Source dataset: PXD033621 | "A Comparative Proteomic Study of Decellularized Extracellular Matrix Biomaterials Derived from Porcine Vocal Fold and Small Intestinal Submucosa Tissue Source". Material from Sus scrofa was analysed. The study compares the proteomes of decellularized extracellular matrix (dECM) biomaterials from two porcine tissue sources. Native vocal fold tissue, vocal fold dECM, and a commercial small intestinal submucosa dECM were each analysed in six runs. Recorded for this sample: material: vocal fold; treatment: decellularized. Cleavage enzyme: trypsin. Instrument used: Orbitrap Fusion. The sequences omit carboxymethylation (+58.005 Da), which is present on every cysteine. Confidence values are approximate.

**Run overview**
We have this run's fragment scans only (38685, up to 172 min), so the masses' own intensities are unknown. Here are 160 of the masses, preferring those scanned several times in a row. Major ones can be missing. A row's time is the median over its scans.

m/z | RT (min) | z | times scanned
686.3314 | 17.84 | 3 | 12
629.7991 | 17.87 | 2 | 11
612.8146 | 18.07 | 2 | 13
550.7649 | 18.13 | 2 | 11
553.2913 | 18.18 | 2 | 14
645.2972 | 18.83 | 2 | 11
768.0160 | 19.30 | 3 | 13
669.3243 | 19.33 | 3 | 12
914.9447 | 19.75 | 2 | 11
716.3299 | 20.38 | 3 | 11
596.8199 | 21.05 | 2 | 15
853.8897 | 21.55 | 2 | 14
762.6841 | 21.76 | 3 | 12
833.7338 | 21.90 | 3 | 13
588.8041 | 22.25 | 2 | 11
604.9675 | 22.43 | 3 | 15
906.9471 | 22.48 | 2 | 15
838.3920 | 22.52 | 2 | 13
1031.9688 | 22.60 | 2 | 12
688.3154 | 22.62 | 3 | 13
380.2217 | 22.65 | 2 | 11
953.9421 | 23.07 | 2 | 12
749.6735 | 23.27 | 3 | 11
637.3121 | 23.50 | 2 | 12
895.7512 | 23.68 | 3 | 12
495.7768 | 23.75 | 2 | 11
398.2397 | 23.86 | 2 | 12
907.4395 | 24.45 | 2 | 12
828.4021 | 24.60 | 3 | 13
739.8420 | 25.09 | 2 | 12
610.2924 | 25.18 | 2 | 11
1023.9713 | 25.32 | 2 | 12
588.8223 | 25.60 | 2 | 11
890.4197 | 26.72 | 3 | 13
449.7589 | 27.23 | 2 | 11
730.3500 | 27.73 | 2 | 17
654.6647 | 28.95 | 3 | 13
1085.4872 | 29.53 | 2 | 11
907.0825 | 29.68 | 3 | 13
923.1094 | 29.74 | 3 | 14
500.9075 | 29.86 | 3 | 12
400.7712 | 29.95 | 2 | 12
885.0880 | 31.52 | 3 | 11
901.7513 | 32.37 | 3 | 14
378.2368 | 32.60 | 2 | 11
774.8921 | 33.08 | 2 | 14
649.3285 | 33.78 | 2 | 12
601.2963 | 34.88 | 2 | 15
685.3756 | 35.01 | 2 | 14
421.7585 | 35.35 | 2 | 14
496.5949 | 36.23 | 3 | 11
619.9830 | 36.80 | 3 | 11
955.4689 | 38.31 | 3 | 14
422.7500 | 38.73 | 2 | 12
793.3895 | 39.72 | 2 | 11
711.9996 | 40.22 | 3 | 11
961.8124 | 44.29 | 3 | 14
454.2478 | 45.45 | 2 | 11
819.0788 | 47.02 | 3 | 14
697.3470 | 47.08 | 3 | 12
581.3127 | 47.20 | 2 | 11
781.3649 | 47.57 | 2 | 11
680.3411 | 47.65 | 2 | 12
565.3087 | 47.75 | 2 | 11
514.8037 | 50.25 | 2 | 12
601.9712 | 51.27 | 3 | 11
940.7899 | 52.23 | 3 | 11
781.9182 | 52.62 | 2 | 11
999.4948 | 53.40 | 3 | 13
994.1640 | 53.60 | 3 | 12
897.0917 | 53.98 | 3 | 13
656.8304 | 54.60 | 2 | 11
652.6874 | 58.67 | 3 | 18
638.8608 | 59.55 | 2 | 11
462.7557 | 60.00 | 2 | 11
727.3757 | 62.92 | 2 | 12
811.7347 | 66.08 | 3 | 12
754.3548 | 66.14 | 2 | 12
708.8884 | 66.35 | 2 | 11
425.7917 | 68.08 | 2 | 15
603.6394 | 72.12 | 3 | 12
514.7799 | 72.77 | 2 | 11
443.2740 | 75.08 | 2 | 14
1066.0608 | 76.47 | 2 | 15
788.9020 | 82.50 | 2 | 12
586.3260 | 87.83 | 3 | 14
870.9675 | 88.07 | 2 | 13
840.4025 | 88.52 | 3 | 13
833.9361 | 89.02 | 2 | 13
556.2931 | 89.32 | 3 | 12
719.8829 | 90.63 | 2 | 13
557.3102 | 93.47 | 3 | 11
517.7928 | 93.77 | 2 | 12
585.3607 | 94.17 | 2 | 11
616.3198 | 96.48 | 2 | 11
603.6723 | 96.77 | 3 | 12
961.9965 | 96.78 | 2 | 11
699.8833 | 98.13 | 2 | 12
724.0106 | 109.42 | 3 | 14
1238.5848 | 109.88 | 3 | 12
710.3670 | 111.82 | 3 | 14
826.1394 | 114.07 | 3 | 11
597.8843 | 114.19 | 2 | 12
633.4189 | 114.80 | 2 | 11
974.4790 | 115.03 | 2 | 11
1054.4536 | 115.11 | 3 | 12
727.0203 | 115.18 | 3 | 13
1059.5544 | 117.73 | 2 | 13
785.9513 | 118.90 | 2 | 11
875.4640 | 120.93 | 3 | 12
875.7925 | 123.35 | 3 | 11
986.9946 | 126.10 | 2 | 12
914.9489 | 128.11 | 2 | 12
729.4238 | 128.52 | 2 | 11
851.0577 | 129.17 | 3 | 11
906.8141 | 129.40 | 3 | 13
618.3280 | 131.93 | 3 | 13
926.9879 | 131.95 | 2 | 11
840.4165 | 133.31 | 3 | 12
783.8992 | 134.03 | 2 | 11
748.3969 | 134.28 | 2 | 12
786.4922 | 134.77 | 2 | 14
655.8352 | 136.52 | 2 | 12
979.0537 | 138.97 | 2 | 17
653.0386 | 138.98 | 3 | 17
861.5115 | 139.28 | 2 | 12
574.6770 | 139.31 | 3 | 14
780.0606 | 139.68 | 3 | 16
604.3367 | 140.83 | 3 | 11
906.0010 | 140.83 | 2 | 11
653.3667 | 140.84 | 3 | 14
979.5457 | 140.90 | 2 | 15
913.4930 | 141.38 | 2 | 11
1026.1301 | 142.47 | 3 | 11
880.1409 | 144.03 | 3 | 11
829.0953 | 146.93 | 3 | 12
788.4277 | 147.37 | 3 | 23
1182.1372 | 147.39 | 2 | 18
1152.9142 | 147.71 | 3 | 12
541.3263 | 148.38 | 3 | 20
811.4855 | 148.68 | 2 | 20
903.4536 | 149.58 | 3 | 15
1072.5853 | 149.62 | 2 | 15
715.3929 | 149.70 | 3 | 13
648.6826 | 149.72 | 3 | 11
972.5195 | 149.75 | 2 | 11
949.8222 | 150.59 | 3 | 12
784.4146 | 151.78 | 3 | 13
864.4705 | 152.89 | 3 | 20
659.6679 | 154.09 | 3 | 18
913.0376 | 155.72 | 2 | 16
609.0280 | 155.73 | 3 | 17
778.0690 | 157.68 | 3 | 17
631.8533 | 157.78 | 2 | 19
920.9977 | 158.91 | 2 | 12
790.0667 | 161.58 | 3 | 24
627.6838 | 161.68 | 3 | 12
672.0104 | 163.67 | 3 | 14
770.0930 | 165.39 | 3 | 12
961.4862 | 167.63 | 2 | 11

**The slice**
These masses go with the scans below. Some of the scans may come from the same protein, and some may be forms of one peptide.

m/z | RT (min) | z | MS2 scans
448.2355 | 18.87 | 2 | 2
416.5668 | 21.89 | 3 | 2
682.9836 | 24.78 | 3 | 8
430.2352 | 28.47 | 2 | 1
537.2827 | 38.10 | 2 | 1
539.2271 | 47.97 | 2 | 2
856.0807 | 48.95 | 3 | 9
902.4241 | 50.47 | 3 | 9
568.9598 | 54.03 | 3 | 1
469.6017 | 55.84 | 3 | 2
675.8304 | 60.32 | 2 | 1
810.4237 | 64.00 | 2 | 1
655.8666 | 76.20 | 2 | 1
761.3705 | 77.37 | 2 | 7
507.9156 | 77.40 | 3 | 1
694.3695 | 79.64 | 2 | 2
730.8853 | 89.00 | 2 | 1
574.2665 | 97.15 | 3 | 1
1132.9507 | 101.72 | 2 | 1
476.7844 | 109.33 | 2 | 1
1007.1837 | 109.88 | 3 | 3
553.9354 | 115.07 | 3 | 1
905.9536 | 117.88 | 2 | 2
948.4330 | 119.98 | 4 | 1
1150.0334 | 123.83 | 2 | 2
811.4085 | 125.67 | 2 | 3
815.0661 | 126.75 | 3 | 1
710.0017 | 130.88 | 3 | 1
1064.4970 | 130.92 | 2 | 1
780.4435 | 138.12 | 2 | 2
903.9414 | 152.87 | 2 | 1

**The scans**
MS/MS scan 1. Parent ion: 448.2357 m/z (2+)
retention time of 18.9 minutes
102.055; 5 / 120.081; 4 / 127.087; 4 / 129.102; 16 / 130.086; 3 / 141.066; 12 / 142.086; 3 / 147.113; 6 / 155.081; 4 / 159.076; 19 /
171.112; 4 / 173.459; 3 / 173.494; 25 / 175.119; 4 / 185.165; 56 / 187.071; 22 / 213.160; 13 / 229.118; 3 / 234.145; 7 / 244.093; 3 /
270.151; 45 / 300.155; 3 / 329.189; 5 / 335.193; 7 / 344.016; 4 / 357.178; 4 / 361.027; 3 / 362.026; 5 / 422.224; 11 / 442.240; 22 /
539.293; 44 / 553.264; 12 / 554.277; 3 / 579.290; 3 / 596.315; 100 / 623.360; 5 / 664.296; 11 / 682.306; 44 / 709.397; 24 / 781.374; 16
Ions assigned:
175.119 y(1)
329.189 y(3)
442.240 y(4)
539.293 y(5)
270.151 y(5)^2
596.315 y(6)
709.397 y(7)
187.071 b(2)
300.155 b(3)
357.178 b(4)
579.290 y(6)-NH3
159.076 a(2)
127.087 int. GP-CO
155.081 int. GP
171.112 int. IG
102.055 Imm-E
Peptide: GEIGPP(ox)GPR
Estimated confidence: 75%
Next best: IVEMSTSK selected as M+1 (confidence 5%)
More than one sequence is compatible with the scan.

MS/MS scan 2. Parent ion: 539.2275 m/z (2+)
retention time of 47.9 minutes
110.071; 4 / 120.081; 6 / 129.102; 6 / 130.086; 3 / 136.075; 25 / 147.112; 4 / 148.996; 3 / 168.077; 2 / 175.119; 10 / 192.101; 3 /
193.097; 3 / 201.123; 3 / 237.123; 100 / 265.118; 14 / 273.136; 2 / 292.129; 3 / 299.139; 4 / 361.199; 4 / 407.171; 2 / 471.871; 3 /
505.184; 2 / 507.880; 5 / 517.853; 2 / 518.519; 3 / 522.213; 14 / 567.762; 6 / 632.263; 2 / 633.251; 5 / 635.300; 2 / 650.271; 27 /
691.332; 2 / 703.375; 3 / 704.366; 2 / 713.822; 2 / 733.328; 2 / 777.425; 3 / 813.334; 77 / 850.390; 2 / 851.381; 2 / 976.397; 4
Ions assigned:
175.119 y(1)
361.199 y(2)
522.213 y(3)
650.271 y(4)
813.334 y(5)
407.171 y(5)^2
976.397 y(6)
265.118 b(2)
505.184 y(3)-NH3
632.263 y(4)-H2O
633.251 y(4)-NH3
237.123 a(2)
292.129 int. YQ
136.075 Imm-Y
Peptide: TYYQCWR
Estimated confidence: 99%
Next best: none in contention

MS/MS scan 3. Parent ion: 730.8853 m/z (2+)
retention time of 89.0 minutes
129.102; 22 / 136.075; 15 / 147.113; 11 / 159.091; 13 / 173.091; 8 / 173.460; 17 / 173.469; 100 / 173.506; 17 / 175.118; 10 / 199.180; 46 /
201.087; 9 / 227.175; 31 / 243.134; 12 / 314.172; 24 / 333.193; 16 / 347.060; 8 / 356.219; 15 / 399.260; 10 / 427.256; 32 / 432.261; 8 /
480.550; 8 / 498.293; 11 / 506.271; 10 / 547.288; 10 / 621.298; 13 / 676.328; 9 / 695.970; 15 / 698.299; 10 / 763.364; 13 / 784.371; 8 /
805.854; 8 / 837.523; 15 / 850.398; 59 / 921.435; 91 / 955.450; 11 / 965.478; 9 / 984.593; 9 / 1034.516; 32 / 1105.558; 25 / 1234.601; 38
Ions assigned:
147.113 y(1)
333.193 y(2)
432.261 y(3)
547.288 y(4)
676.328 y(5)
763.364 y(6)
850.398 y(7)
921.435 y(8)
1034.516 y(9)
1105.558 y(10)
1234.601 y(11)
227.175 b(2)
356.219 b(3)
427.256 b(4)
129.102 y(1)-H2O
199.180 a(2)
399.260 a(4)
173.091 int. EA-CO
201.087 int. EA
243.134 int. LE
314.172 int. LEA
159.091 Imm-W
Peptide: ILEALASSEDVWK
Estimated confidence: 99%
Next best: none in contention

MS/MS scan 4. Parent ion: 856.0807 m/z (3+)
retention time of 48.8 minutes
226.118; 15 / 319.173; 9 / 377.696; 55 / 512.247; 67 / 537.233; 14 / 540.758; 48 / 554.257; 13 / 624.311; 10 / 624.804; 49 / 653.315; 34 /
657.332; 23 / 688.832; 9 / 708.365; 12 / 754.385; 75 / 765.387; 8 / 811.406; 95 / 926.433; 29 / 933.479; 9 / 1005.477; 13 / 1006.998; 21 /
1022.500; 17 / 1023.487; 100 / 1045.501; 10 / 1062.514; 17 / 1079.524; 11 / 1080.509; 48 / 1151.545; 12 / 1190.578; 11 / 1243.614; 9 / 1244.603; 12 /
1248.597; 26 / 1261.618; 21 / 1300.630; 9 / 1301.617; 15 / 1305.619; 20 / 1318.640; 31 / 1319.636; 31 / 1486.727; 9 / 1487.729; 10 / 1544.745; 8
Ions assigned: nothing assigned
Peptide: no peptide assigned

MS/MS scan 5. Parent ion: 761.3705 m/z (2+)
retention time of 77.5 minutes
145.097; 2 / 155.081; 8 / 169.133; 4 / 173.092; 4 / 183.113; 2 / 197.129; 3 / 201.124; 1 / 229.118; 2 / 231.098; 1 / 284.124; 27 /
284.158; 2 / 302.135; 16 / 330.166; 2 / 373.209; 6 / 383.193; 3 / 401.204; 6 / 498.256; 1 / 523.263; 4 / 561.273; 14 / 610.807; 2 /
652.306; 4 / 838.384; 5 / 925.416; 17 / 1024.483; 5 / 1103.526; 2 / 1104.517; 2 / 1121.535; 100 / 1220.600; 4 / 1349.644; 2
Ions assigned:
523.263 y(4)
652.306 y(5)
838.384 y(6)
925.416 y(7)
1024.483 y(8)
1121.535 y(9)
561.273 y(9)^2
1220.600 y(10)
610.807 y(10)^2
1349.644 y(11)
173.092 b(2)
302.135 b(3)
401.204 b(4)
498.256 b(5)
1103.526 y(9)-H2O
1104.517 y(9)-NH3
155.081 b(2)-H2O
284.124 b(3)-H2O
383.193 b(4)-H2O
145.097 a(2)
373.209 a(4)
169.133 int. VP-CO
197.129 int. VP
201.124 int. EV-CO
229.118 int. EV
231.098 int. TE
284.158 int. PVS
330.166 int. TEV
Peptide: ATEVPVSWESFNR
Estimated confidence: 99%
Next best: none in contention

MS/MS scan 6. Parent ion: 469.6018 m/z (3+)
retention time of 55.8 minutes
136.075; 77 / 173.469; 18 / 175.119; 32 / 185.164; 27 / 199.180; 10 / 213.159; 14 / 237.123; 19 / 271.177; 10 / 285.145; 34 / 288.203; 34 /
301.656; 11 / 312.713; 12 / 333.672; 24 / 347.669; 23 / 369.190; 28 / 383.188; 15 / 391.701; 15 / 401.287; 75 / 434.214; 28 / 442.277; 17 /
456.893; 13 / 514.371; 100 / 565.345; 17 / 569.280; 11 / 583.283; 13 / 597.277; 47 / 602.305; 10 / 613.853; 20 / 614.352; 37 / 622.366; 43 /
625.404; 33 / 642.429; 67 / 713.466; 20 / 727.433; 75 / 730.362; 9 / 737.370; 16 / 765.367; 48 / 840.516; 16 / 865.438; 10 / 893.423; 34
Ions assigned:
175.119 y(1)
288.203 y(2)
401.287 y(3)
514.371 y(4)
642.429 y(5)
713.466 y(6)
565.345 y(9)^2
622.366 y(10)^2
434.214 b(3)
597.277 b(4)
347.669 b(5)^2
765.367 b(6)
383.188 b(6)^2
893.423 b(7)
271.177 y(2)-NH3
625.404 y(5)-NH3
613.853 y(10)-NH3^2
569.280 a(4)
737.370 a(6)
136.075 Imm-Y
Peptide: YNRYPAQILLR
Estimated confidence: 99%
Next best: none in contention

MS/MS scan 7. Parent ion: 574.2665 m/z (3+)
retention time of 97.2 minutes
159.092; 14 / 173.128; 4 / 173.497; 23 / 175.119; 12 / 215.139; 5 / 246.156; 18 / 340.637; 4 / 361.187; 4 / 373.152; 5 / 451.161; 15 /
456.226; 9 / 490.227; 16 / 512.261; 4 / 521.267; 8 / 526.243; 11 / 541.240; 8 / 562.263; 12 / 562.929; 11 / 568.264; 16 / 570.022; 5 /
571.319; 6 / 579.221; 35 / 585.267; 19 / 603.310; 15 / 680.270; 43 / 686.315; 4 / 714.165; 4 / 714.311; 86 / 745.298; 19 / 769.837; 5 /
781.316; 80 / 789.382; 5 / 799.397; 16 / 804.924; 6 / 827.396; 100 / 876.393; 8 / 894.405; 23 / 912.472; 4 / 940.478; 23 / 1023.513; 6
Ions assigned: nothing assigned
Peptide: none found

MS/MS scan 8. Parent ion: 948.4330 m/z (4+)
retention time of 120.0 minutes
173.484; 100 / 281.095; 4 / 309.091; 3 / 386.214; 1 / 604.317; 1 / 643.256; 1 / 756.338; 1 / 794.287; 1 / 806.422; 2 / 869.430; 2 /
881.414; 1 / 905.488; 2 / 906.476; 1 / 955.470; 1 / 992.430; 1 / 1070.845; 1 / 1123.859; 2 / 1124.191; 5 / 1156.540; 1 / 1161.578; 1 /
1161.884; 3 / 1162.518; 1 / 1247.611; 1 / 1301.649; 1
Ions assigned:
386.214 y(3)
604.317 y(5)
806.422 y(7)
905.488 y(8)
1123.859 y(29)^3
309.091 b(2)
281.095 a(2)
1124.191 y(29)^3+i
Peptide: CFICNSQDPYHETLNPDSHLIENVVTTFAPNR
Estimated confidence: 60%
Next best: none in contention

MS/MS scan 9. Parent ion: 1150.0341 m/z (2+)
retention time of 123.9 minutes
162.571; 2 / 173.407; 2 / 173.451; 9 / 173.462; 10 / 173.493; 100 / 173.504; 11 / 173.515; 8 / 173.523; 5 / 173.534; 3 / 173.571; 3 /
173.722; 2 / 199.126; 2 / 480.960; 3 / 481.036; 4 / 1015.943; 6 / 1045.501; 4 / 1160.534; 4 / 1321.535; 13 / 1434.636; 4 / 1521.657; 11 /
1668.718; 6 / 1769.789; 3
Ions assigned:
1045.501 y(9)
1160.534 y(10)
1321.535 y(11)
1434.636 y(12)
1521.657 y(13)
1668.718 y(14)
1769.789 y(15)
Peptide: VLGPYTFSICDTSGFSDYIR
Estimated confidence: 90%
Next best: none in contention

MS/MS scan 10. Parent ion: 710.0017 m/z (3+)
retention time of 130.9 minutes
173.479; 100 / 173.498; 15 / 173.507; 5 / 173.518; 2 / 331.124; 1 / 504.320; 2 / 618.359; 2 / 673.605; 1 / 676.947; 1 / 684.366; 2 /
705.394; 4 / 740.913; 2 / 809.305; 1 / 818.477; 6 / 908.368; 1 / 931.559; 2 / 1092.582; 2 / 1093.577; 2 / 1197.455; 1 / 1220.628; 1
Ions assigned:
504.320 y(4)
618.359 y(5)
705.394 y(6)
818.477 y(7)
931.559 y(8)
1092.582 y(9)
1220.628 y(10)
809.305 b(7)
908.368 b(8)
1197.455 b(10)
1093.577 y(9)+i
Peptide: ESDFSQDVQCIISNPLFK
Estimated confidence: 90%
Next best: none in contention

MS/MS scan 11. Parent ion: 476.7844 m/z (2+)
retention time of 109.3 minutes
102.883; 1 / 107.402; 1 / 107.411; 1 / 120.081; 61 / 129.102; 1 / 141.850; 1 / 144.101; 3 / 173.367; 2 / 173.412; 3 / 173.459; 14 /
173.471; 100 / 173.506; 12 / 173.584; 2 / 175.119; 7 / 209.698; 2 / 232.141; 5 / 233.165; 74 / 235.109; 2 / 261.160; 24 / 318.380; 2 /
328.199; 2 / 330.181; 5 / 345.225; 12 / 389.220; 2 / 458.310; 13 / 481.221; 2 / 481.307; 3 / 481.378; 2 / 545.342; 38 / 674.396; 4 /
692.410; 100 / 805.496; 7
Ions assigned:
175.119 y(1)
232.141 y(2)
345.225 y(3)
458.310 y(4)
545.342 y(5)
692.410 y(6)
805.496 y(7)
261.160 b(2)
328.199 y(3)-NH3
674.396 y(6)-H2O
233.165 a(2)
235.109 int. FS
120.081 Imm-F
Peptide: FLFSLLGR
Estimated confidence: 99%
Next best: none in contention

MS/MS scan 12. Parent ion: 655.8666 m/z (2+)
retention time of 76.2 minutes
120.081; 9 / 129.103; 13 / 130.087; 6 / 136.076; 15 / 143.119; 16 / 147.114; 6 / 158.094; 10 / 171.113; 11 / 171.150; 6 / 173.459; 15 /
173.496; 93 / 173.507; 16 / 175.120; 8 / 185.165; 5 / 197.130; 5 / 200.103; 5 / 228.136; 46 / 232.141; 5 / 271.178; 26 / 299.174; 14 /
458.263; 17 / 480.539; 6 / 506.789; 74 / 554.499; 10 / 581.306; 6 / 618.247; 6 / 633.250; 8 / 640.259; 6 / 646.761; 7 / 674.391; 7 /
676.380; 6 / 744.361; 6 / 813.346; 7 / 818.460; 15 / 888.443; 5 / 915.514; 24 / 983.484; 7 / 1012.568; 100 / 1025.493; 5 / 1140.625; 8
Ions assigned:
147.114 y(1)
818.460 y(6)
915.514 y(7)
458.263 y(7)^2
1012.568 y(8)
506.789 y(8)^2
1140.625 y(10)
171.113 b(2)
228.136 b(3)
299.174 b(4)
129.103 y(1)-H2O
130.087 y(1)-NH3
143.119 a(2)
271.178 a(4)
200.103 int. AGA
120.081 Imm-F
Peptide: VAGAPPPQIFWK
Estimated confidence: 99%
Next best: none in contention

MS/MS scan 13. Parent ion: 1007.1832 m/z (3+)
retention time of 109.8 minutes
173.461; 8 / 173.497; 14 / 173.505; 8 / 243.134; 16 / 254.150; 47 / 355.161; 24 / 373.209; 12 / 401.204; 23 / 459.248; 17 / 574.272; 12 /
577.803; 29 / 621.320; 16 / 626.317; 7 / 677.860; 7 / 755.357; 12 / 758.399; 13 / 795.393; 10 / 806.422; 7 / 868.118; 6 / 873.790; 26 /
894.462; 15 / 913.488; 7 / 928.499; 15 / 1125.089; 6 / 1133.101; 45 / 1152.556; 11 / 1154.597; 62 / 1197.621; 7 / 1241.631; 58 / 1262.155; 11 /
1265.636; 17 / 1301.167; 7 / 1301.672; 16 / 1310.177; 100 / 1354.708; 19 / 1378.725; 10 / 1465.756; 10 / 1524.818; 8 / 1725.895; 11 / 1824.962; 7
Ions assigned:
459.248 y(3)
574.272 y(4)
758.399 y(6)
928.499 y(8)
1154.597 y(10)
577.803 y(10)^2
1241.631 y(11)
621.320 y(11)^2
1354.708 y(12)
677.860 y(12)^2
1524.818 y(14)
806.422 y(15)^2
1725.895 y(16)
1824.962 y(17)
1133.101 y(21)^2
1197.621 y(22)^2
1310.177 y(25)^2
401.204 b(4)
626.317 b(7)
755.357 b(8)
1301.167 y(25)-H2O^2
1301.672 y(25)-NH3^2
1465.756 y(28)-H2O^2
254.150 b(3)-H2O
373.209 a(4)
243.134 int. LE
355.161 int. EPGA
Peptide: ASLEPGAEPETIVNSGLISPEGLAIDHFR
Estimated confidence: 99%
Next best: none in contention

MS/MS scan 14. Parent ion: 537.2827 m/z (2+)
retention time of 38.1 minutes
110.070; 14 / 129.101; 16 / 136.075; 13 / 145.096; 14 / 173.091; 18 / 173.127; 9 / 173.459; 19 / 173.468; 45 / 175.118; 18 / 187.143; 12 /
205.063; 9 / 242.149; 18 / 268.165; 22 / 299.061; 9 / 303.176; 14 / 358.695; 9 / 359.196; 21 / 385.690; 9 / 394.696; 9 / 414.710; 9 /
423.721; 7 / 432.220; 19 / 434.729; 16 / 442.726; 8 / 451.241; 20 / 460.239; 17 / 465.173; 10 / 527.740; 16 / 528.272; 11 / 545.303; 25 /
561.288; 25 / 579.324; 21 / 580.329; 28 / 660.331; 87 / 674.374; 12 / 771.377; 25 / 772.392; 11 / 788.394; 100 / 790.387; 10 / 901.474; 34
Ions assigned:
175.118 y(1)
303.176 y(2)
432.220 y(3)
545.303 y(4)
660.331 y(5)
788.394 y(6)
394.696 y(6)^2
901.474 y(7)
451.241 y(7)^2
173.091 b(2)
771.377 b(7)
385.690 y(6)-H2O^2
442.726 y(7)-NH3^2
268.165 b(3)-H2O
145.096 a(2)
528.272 precursor-H2O^2
242.149 int. LQ
Peptide: ATLQDLEQR
Estimated confidence: 99%
Next best: none in contention

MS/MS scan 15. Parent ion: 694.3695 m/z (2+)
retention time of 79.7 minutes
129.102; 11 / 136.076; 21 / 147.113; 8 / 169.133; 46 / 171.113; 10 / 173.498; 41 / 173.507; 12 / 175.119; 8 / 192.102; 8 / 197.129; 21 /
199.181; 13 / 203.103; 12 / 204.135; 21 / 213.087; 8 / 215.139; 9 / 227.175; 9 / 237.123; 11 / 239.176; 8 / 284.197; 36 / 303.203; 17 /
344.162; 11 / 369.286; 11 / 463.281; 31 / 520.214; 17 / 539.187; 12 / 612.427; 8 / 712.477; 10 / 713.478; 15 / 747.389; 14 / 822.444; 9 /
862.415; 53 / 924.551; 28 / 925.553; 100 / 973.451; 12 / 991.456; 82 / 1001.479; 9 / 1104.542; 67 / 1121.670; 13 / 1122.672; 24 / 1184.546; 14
Ions assigned:
147.113 y(1)
204.135 y(2)
303.203 y(3)
747.389 y(7)
862.415 y(8)
991.456 y(9)
1104.542 y(10)
171.113 b(2)
284.197 b(3)
129.102 y(1)-H2O
973.451 y(9)-H2O
Peptide: LGILEDTEDVVGK
Estimated confidence: 99%
Next best: none in contention

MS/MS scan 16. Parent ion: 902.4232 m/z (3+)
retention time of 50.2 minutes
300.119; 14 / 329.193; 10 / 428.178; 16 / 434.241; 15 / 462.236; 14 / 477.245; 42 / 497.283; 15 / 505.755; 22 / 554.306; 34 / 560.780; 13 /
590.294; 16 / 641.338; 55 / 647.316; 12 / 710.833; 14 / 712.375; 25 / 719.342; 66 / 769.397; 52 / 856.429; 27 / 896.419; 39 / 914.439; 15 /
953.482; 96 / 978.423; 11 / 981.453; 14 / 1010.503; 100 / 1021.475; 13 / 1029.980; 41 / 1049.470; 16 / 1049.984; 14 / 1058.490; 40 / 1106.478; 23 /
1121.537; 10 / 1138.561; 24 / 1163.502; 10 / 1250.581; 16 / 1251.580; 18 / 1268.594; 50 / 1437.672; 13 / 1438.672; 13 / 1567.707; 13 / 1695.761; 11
Ions assigned: nothing assigned
Peptide: unknown

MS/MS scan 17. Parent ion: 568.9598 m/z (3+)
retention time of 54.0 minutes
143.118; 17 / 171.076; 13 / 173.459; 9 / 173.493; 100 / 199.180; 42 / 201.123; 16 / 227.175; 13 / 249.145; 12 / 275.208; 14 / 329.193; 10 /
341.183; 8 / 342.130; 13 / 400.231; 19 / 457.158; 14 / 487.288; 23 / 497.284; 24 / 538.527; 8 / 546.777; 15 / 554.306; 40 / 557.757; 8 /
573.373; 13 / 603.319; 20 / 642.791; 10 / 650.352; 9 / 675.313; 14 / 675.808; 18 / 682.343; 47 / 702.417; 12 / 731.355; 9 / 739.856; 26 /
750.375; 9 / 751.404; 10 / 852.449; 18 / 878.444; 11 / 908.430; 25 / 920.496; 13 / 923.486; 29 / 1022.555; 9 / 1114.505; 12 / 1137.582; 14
Ions assigned:
275.208 y(2)
487.288 y(4)
650.352 y(5)
751.404 y(6)
852.449 y(7)
923.486 y(8)
1022.555 y(9)
1137.582 y(10)
682.343 y(12)^2
739.856 y(13)^2
227.175 b(2)
199.180 a(2)
341.183 int. PDK
342.130 int. DPE
457.158 int. DPED
Peptide: IIDPEDVATTYPDKK
Estimated confidence: 50%
Next best: LLDPEDVATTYPDKK (confidence 50%)
The sequence fits with Ile and with Leu.

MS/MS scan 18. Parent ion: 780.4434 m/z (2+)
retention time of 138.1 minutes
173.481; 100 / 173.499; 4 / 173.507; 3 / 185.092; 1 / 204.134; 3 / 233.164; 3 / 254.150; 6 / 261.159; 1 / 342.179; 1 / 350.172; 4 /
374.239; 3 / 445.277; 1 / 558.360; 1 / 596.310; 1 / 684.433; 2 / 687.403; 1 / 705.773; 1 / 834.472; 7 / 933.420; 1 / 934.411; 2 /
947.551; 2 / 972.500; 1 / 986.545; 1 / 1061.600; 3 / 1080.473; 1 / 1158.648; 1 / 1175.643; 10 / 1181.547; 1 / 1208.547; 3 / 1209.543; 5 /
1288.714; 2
Ions assigned:
204.134 y(2)
374.239 y(4)
445.277 y(5)
558.360 y(6)
687.403 y(7)
834.472 y(8)
947.551 y(9)
1061.600 y(10)
1175.643 y(11)
1288.714 y(12)
254.150 b(3)-H2O
596.310 b(6)-NH3
342.179 int. INN
Peptide: ASLINNIFELAGIGK
Estimated confidence: 99%
Next best: none in contention

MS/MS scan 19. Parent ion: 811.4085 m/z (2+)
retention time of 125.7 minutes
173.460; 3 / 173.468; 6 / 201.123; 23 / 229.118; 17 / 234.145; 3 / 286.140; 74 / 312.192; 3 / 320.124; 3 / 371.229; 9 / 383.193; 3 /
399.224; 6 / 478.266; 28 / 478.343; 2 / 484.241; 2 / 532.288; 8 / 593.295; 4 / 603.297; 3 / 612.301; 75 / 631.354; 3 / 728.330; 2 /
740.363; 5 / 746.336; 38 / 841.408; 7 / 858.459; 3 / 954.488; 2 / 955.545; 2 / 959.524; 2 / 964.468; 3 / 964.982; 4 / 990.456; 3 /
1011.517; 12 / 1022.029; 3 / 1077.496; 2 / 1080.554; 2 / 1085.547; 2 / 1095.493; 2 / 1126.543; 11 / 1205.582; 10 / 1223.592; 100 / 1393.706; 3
Ions assigned:
234.145 y(2)
478.266 y(4)
593.295 y(5)
740.363 y(6)
841.408 y(7)
954.488 y(8)
1011.517 y(9)
1126.543 y(10)
1223.592 y(11)
612.301 y(11)^2
1393.706 y(13)
229.118 b(2)
286.140 b(3)
399.224 b(4)
1205.582 y(11)-H2O
603.297 y(11)-H2O^2
201.123 a(2)
371.229 a(4)
383.193 int. GLPN(deam)
484.241 int. PN(deam)GLT
Peptide: DIGLPN(deam)GLTFDPFSK
Estimated confidence: 99%
Next best: none in contention

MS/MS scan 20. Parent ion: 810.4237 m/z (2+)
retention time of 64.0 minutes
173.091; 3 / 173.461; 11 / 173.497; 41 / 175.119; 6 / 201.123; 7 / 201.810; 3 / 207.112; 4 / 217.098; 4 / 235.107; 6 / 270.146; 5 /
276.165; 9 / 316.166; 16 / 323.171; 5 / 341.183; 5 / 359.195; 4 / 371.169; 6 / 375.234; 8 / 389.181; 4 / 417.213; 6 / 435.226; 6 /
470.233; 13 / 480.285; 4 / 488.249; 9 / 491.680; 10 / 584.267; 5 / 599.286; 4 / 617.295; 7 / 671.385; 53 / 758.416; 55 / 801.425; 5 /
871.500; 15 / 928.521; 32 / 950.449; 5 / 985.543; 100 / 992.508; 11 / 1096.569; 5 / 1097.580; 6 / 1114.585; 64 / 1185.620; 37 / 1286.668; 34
Ions assigned:
175.119 y(1)
276.165 y(2)
375.234 y(3)
671.385 y(6)
758.416 y(7)
871.500 y(8)
928.521 y(9)
985.543 y(10)
1114.585 y(11)
1185.620 y(12)
1286.668 y(13)
235.107 b(2)
435.226 b(4)
1096.569 y(11)-H2O
217.098 b(2)-H2O
316.166 b(3)-H2O
417.213 b(4)-H2O
488.249 b(5)-H2O
617.295 b(6)-H2O
207.112 a(2)
801.425 precursor-H2O^2
173.091 int. TA
201.123 int. VT
359.195 int. SVTA
1097.580 y(11)-H2O+i
Peptide: FSVTAEGGLSPAQVTR
Estimated confidence: 99%
Next best: none in contention

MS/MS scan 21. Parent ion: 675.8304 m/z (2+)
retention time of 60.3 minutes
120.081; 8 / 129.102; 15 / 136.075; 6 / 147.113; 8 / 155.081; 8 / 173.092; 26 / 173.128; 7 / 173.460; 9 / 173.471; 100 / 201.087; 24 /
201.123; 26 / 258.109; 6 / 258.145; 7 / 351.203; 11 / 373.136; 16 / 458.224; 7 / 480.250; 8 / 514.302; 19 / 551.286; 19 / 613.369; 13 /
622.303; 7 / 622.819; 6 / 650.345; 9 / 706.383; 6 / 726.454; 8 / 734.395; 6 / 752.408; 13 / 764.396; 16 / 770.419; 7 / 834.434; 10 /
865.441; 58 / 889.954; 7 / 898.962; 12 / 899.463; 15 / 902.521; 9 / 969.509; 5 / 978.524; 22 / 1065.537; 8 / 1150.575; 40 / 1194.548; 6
Ions assigned:
147.113 y(1)
351.203 y(3)
480.250 y(4)
551.286 y(5)
650.345 y(6)
764.396 y(7)
865.441 y(8)
978.524 y(9)
1150.575 y(11)
201.087 b(2)
258.109 b(3)
373.136 b(4)
129.102 y(1)-H2O
173.092 a(2)
120.081 Imm-F
Peptide: AEGDITNVAEGFK
Estimated confidence: 99%
Next best: none in contention

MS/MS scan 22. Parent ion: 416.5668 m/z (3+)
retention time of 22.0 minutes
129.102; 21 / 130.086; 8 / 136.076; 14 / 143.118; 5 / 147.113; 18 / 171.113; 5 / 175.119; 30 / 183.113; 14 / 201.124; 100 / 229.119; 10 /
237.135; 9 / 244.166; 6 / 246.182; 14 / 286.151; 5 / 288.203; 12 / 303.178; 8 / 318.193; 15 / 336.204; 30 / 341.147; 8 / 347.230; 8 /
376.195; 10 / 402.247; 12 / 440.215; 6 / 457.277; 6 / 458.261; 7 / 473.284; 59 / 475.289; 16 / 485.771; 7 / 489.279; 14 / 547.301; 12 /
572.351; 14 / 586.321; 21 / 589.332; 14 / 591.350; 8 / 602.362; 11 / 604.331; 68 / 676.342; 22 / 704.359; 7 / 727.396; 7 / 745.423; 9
Ions assigned:
175.119 y(1)
303.178 y(2)
402.247 y(3)
473.284 y(4)
572.351 y(5)
237.135 b(2)
336.204 b(3)
547.301 b(5)
676.342 b(6)
286.151 y(2)-NH3
318.193 b(3)-H2O
341.147 int. PNE
440.215 int. VPNE
Peptide: HVVPNEVAVQR
Estimated confidence: 99%
Next best: none in contention

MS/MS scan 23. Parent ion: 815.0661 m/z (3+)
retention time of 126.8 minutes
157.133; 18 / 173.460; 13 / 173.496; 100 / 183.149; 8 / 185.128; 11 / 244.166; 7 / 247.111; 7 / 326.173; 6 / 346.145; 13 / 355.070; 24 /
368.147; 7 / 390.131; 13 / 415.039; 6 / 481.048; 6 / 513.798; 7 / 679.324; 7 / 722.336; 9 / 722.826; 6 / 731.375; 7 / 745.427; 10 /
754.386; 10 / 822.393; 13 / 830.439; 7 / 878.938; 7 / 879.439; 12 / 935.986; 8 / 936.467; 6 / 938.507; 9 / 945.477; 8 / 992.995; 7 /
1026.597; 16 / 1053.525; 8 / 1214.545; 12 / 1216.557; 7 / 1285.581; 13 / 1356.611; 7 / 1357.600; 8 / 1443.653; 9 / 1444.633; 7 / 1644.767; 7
Ions assigned:
754.386 y(6)
938.507 y(8)
1053.525 y(9)
1214.545 y(10)
1285.581 y(11)
1356.611 y(12)
1443.653 y(13)
722.336 y(13)^2
822.393 y(15)^2
878.938 y(16)^2
992.995 y(18)^2
185.128 b(2)
346.145 b(3)
157.133 a(2)
390.131 int. CLD
879.439 y(16)^2+i
Peptide: ALCLDLLSLSAACDALDQHNLK
Estimated confidence: 99%
Next best: none in contention
Probably mixed in: IAAFADAAVDPIDFPIAPAYAVPK, 3+, precursor 815.10. Ions: y(2) 244.166, b(8) 731.375, y(7) 745.427, b(9) 830.439, y(10) 1026.597

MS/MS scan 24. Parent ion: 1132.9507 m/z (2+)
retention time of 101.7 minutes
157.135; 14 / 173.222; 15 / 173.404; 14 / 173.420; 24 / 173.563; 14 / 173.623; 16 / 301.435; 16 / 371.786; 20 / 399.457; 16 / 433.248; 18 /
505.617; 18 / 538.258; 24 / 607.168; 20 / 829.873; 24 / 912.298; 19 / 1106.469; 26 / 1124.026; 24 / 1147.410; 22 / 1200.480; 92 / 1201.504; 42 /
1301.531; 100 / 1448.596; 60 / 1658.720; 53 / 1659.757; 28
Ions assigned:
538.258 y(4)
1200.480 y(10)
1301.531 y(11)
1448.596 y(12)
1658.720 y(14)
829.873 y(14)^2
607.168 b(5)
Peptide: CSEDNPLFTGTDCEVFESR
Estimated confidence: 90%
Next best: none in contention

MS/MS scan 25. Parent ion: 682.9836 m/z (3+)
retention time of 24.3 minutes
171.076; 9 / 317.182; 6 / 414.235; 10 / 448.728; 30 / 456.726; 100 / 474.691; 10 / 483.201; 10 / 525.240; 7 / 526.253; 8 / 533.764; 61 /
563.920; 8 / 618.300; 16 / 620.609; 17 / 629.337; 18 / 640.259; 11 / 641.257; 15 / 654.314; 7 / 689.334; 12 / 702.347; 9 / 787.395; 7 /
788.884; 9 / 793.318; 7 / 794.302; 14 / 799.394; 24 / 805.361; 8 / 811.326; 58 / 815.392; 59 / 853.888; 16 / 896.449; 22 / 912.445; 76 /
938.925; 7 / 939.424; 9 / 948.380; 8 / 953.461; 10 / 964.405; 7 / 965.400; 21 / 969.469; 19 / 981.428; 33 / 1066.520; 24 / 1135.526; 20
Ions assigned: nothing assigned
Peptide: no confident match

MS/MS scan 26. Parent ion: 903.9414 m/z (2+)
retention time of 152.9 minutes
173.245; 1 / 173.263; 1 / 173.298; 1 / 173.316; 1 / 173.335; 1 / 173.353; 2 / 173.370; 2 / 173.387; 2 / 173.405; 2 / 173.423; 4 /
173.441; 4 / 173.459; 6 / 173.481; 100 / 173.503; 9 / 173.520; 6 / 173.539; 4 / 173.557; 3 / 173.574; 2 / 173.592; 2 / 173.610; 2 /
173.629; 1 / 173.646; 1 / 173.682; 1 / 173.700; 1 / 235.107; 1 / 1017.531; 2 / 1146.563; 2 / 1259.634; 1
Ions assigned:
1017.531 y(9)
1146.563 y(10)
1259.634 y(11)
235.107 a(2)
Peptide: DFVDALEDSLEEVAVR
Estimated confidence: 60%
Next best: none in contention

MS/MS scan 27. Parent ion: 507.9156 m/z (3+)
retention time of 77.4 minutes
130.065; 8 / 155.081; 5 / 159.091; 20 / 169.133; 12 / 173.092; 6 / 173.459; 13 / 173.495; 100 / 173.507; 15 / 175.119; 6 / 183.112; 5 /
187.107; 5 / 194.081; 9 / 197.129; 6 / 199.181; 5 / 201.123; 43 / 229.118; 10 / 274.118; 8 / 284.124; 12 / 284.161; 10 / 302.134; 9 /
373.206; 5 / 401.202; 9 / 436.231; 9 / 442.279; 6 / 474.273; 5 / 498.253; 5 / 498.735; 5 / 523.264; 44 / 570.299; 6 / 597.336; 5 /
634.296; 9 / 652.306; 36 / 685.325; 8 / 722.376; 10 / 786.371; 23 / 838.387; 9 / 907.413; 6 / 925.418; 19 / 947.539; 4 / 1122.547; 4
Same neutral mass as scan 5, at another charge and at about the same time. The peaks in common include that scan's b(2), b(3), b(4), b(5), y(4), y(5), y(6) and y(7).
Ions assigned:
175.119 y(1)
436.231 y(3)
523.264 y(4)
652.306 y(5)
838.387 y(6)
925.418 y(7)
173.092 b(2)
302.134 b(3)
401.202 b(4)
498.253 b(5)
634.296 y(5)-H2O
907.413 y(7)-H2O
155.081 b(2)-H2O
284.124 b(3)-H2O
373.206 a(4)
284.161 int. PVS
159.091 Imm-W
Peptide: ATEVPVSWESFNR
Estimated confidence: 99%
Next best: none in contention

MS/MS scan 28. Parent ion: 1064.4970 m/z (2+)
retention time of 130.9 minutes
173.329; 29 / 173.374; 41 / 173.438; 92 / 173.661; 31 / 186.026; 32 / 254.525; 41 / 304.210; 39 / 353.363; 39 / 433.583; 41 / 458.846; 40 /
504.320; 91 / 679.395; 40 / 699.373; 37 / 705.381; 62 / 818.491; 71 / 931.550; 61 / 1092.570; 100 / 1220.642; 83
The same neutral mass as scan 10, in a different charge state and at about the same time. The peaks in common include that scan's y(4), y(6), y(7), y(8), y(9) and y(10).
Ions assigned:
504.320 y(4)
705.381 y(6)
818.491 y(7)
931.550 y(8)
1092.570 y(9)
1220.642 y(10)
Peptide: ESDFSQDVQCIISNPLFK
Estimated confidence: 90%
Next best: none in contention

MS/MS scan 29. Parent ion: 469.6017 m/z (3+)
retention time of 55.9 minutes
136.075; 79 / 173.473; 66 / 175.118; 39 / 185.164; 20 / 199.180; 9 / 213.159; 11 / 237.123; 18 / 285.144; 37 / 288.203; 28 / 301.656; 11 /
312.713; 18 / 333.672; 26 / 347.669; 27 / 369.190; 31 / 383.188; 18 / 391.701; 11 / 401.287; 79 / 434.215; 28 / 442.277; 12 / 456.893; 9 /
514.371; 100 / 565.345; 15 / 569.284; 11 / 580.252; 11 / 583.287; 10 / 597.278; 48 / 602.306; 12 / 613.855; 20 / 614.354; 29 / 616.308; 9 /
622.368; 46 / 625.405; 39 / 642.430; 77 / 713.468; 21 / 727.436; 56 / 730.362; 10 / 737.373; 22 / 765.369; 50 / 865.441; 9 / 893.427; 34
The same precursor as scan 6 and at about the same time. Shared peaks include scan 6's y(1), y(2), y(3), y(4), y(5), y(6), y(9)^2 and y(10)^2.
Ions assigned:
175.118 y(1)
288.203 y(2)
401.287 y(3)
514.371 y(4)
642.430 y(5)
713.468 y(6)
565.345 y(9)^2
622.368 y(10)^2
434.215 b(3)
597.278 b(4)
347.669 b(5)^2
765.369 b(6)
383.188 b(6)^2
893.427 b(7)
625.405 y(5)-NH3
613.855 y(10)-NH3^2
580.252 b(4)-NH3
569.284 a(4)
737.373 a(6)
136.075 Imm-Y
614.354 y(10)-NH3^2+i
Peptide: YNRYPAQILLR
Estimated confidence: 99%
Next best: none in contention

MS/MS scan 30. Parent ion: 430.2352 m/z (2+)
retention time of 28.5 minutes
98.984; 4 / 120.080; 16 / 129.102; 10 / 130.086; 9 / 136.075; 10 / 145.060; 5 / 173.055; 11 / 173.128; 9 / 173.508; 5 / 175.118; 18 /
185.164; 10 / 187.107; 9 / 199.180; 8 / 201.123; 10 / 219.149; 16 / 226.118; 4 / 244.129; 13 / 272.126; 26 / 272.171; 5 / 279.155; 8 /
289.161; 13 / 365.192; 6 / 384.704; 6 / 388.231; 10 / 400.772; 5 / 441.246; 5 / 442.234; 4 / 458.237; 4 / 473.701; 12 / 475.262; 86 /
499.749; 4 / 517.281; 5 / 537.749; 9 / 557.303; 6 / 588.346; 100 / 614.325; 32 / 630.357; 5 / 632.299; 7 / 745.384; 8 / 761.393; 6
Ions assigned:
175.118 y(1)
289.161 y(2)
388.231 y(3)
475.262 y(4)
588.346 y(5)
173.055 b(2)
272.126 b(3)
458.237 y(4)-NH3
145.060 a(2)
244.129 a(3)
173.128 int. IS-CO
187.107 int. SV
201.123 int. IS
Peptide: DGVISVNR
Estimated confidence: 99%
Next best: none in contention

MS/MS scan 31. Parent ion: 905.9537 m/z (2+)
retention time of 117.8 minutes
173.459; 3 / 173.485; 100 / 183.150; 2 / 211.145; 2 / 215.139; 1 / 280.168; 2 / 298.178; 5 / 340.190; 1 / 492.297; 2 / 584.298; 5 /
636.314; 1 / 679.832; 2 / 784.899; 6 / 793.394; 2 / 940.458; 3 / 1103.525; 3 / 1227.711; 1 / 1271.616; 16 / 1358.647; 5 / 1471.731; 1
Ions assigned:
492.297 y(4)
793.394 y(7)
940.458 y(8)
1103.525 y(9)
1271.616 y(11)
636.314 y(11)^2
1358.647 y(12)
679.832 y(12)^2
1471.731 y(13)
784.899 y(14)^2
340.190 b(3)
215.139 a(2)
280.168 int. PLS-H2O
298.178 int. PLS
Peptide: ELPLSPAYFGEDGIFR
Estimated confidence: 99%
Next best: none in contention

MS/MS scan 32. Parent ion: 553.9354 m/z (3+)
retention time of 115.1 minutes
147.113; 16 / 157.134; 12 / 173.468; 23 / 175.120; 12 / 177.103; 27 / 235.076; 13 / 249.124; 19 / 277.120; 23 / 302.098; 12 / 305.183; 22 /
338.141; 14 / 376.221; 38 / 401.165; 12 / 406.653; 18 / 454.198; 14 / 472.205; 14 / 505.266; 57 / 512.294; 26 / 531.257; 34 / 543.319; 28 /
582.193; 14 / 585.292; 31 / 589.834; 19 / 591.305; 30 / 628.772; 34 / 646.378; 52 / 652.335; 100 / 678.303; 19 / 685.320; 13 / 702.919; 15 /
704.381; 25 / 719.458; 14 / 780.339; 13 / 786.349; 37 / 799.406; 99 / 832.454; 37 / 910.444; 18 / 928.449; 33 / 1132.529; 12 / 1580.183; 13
Ions assigned:
147.113 y(1)
305.183 y(3)
376.221 y(4)
505.266 y(5)
652.335 y(6)
799.406 y(7)
928.449 y(8)
1132.529 y(10)
585.292 b(6)
910.444 y(8)-H2O
157.134 a(2)
249.124 int. FE-CO
277.120 int. FE
302.098 int. ADD
Peptide: LADDLGFEFFEASAK
Estimated confidence: 99%
Next best: none in contention

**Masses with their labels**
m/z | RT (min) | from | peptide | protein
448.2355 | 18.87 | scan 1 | GEIGPP(ox)GPR (uncertain) | Fibrillar collagen NC1 domain-containing protein (A0A8D1RWC2), if the peptide is right
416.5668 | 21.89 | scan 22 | HVVPNEVAVQR | GSN
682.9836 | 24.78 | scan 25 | unknown | -
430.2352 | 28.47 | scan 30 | DGVISVNR | NID2
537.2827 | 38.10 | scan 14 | ATLQDLEQR | DMD
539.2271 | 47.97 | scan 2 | TYYQCWR | CD59
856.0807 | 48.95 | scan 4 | unknown | -
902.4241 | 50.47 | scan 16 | unknown | -
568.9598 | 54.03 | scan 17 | IIDPEDVATTYPDKK (I or L uncertain) | DMD
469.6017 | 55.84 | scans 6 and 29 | YNRYPAQILLR | a variant or close relative of AKR1A1
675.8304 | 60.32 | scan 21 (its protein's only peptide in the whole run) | AEGDITNVAEGFK | ATXN10 (rests on one peptide)
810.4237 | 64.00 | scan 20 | FSVTAEGGLSPAQVTR | ATP2A3
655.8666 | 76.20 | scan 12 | VAGAPPPQIFWK | Palladin (A0A8D1TUU9)
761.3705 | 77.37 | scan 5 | ATEVPVSWESFNR | GSN
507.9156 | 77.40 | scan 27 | ATEVPVSWESFNR | GSN
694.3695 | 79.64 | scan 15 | LGILEDTEDVVGK | ATP2A3
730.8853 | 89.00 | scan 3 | ILEALASSEDVWK | LNPEP
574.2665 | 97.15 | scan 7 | unknown | -
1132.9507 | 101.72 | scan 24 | CSEDNPLFTGTDCEVFESR | ATP2A3
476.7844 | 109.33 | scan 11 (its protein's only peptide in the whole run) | FLFSLLGR | AIMP2 (rests on one peptide)
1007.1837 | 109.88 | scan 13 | ASLEPGAEPETIVNSGLISPEGLAIDHFR | NID2
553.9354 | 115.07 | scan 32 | LADDLGFEFFEASAK | RAB3D
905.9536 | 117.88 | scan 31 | ELPLSPAYFGEDGIFR | PBXIP1
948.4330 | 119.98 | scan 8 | CFICNSQDPYHETLNPDSHLIENVVTTFAPNR (uncertain) | Laminin subunit beta-1 (A0A8D0N4K9), if the peptide is right
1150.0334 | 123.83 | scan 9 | VLGPYTFSICDTSGFSDYIR | UBA1
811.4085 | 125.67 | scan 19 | DIGLPN(deam)GLTFDPFSK | NID2
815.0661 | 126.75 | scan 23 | ALCLDLLSLSAACDALDQHNLK | DMD
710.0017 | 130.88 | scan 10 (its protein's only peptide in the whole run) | ESDFSQDVQCIISNPLFK | CD58 molecule (A0A8D1ZDS1) (rests on one peptide)
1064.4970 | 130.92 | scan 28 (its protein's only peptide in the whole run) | ESDFSQDVQCIISNPLFK | CD58 molecule (A0A8D1ZDS1) (rests on one peptide)
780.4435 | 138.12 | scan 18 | ASLINNIFELAGIGK | LNPEP
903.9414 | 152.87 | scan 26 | DFVDALEDSLEEVAVR (uncertain) | PBXIP1, if the peptide is right

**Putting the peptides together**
- Scans 3 and 18: 2 peptides of Leucyl-cystinyl aminopeptidase (LNPEP, A0A5G2QMA3). These scans cover residues 824-838 and 988-1000 of its 1120 residues.
- Scans 5, 22 and 27: 2 peptides of Gelsolin (GSN, P20305). These scans cover residues 168-178 and 190-202 of its 772 residues.
- Scans 13, 19 and 30: 3 peptides of Nidogen-2 (NID2, A0A8D1KR58). These scans cover residues 1185-1213, 1288-1302 and 1352-1359 of its 1391 residues.
- Scans 14, 17 and 23: 3 peptides of Dystrophin (DMD, Q5GN48). These scans cover residues 208-222, 2504-2512 and 3107-3128 of its 3674 residues.
- Scans 15, 20 and 24: 3 peptides of Sarcoplasmic/endoplasmic reticulum calcium ATPase 3 (ATP2A3, O77696). These scans cover residues 16-31, 639-651 and 876-894 of its 999 residues.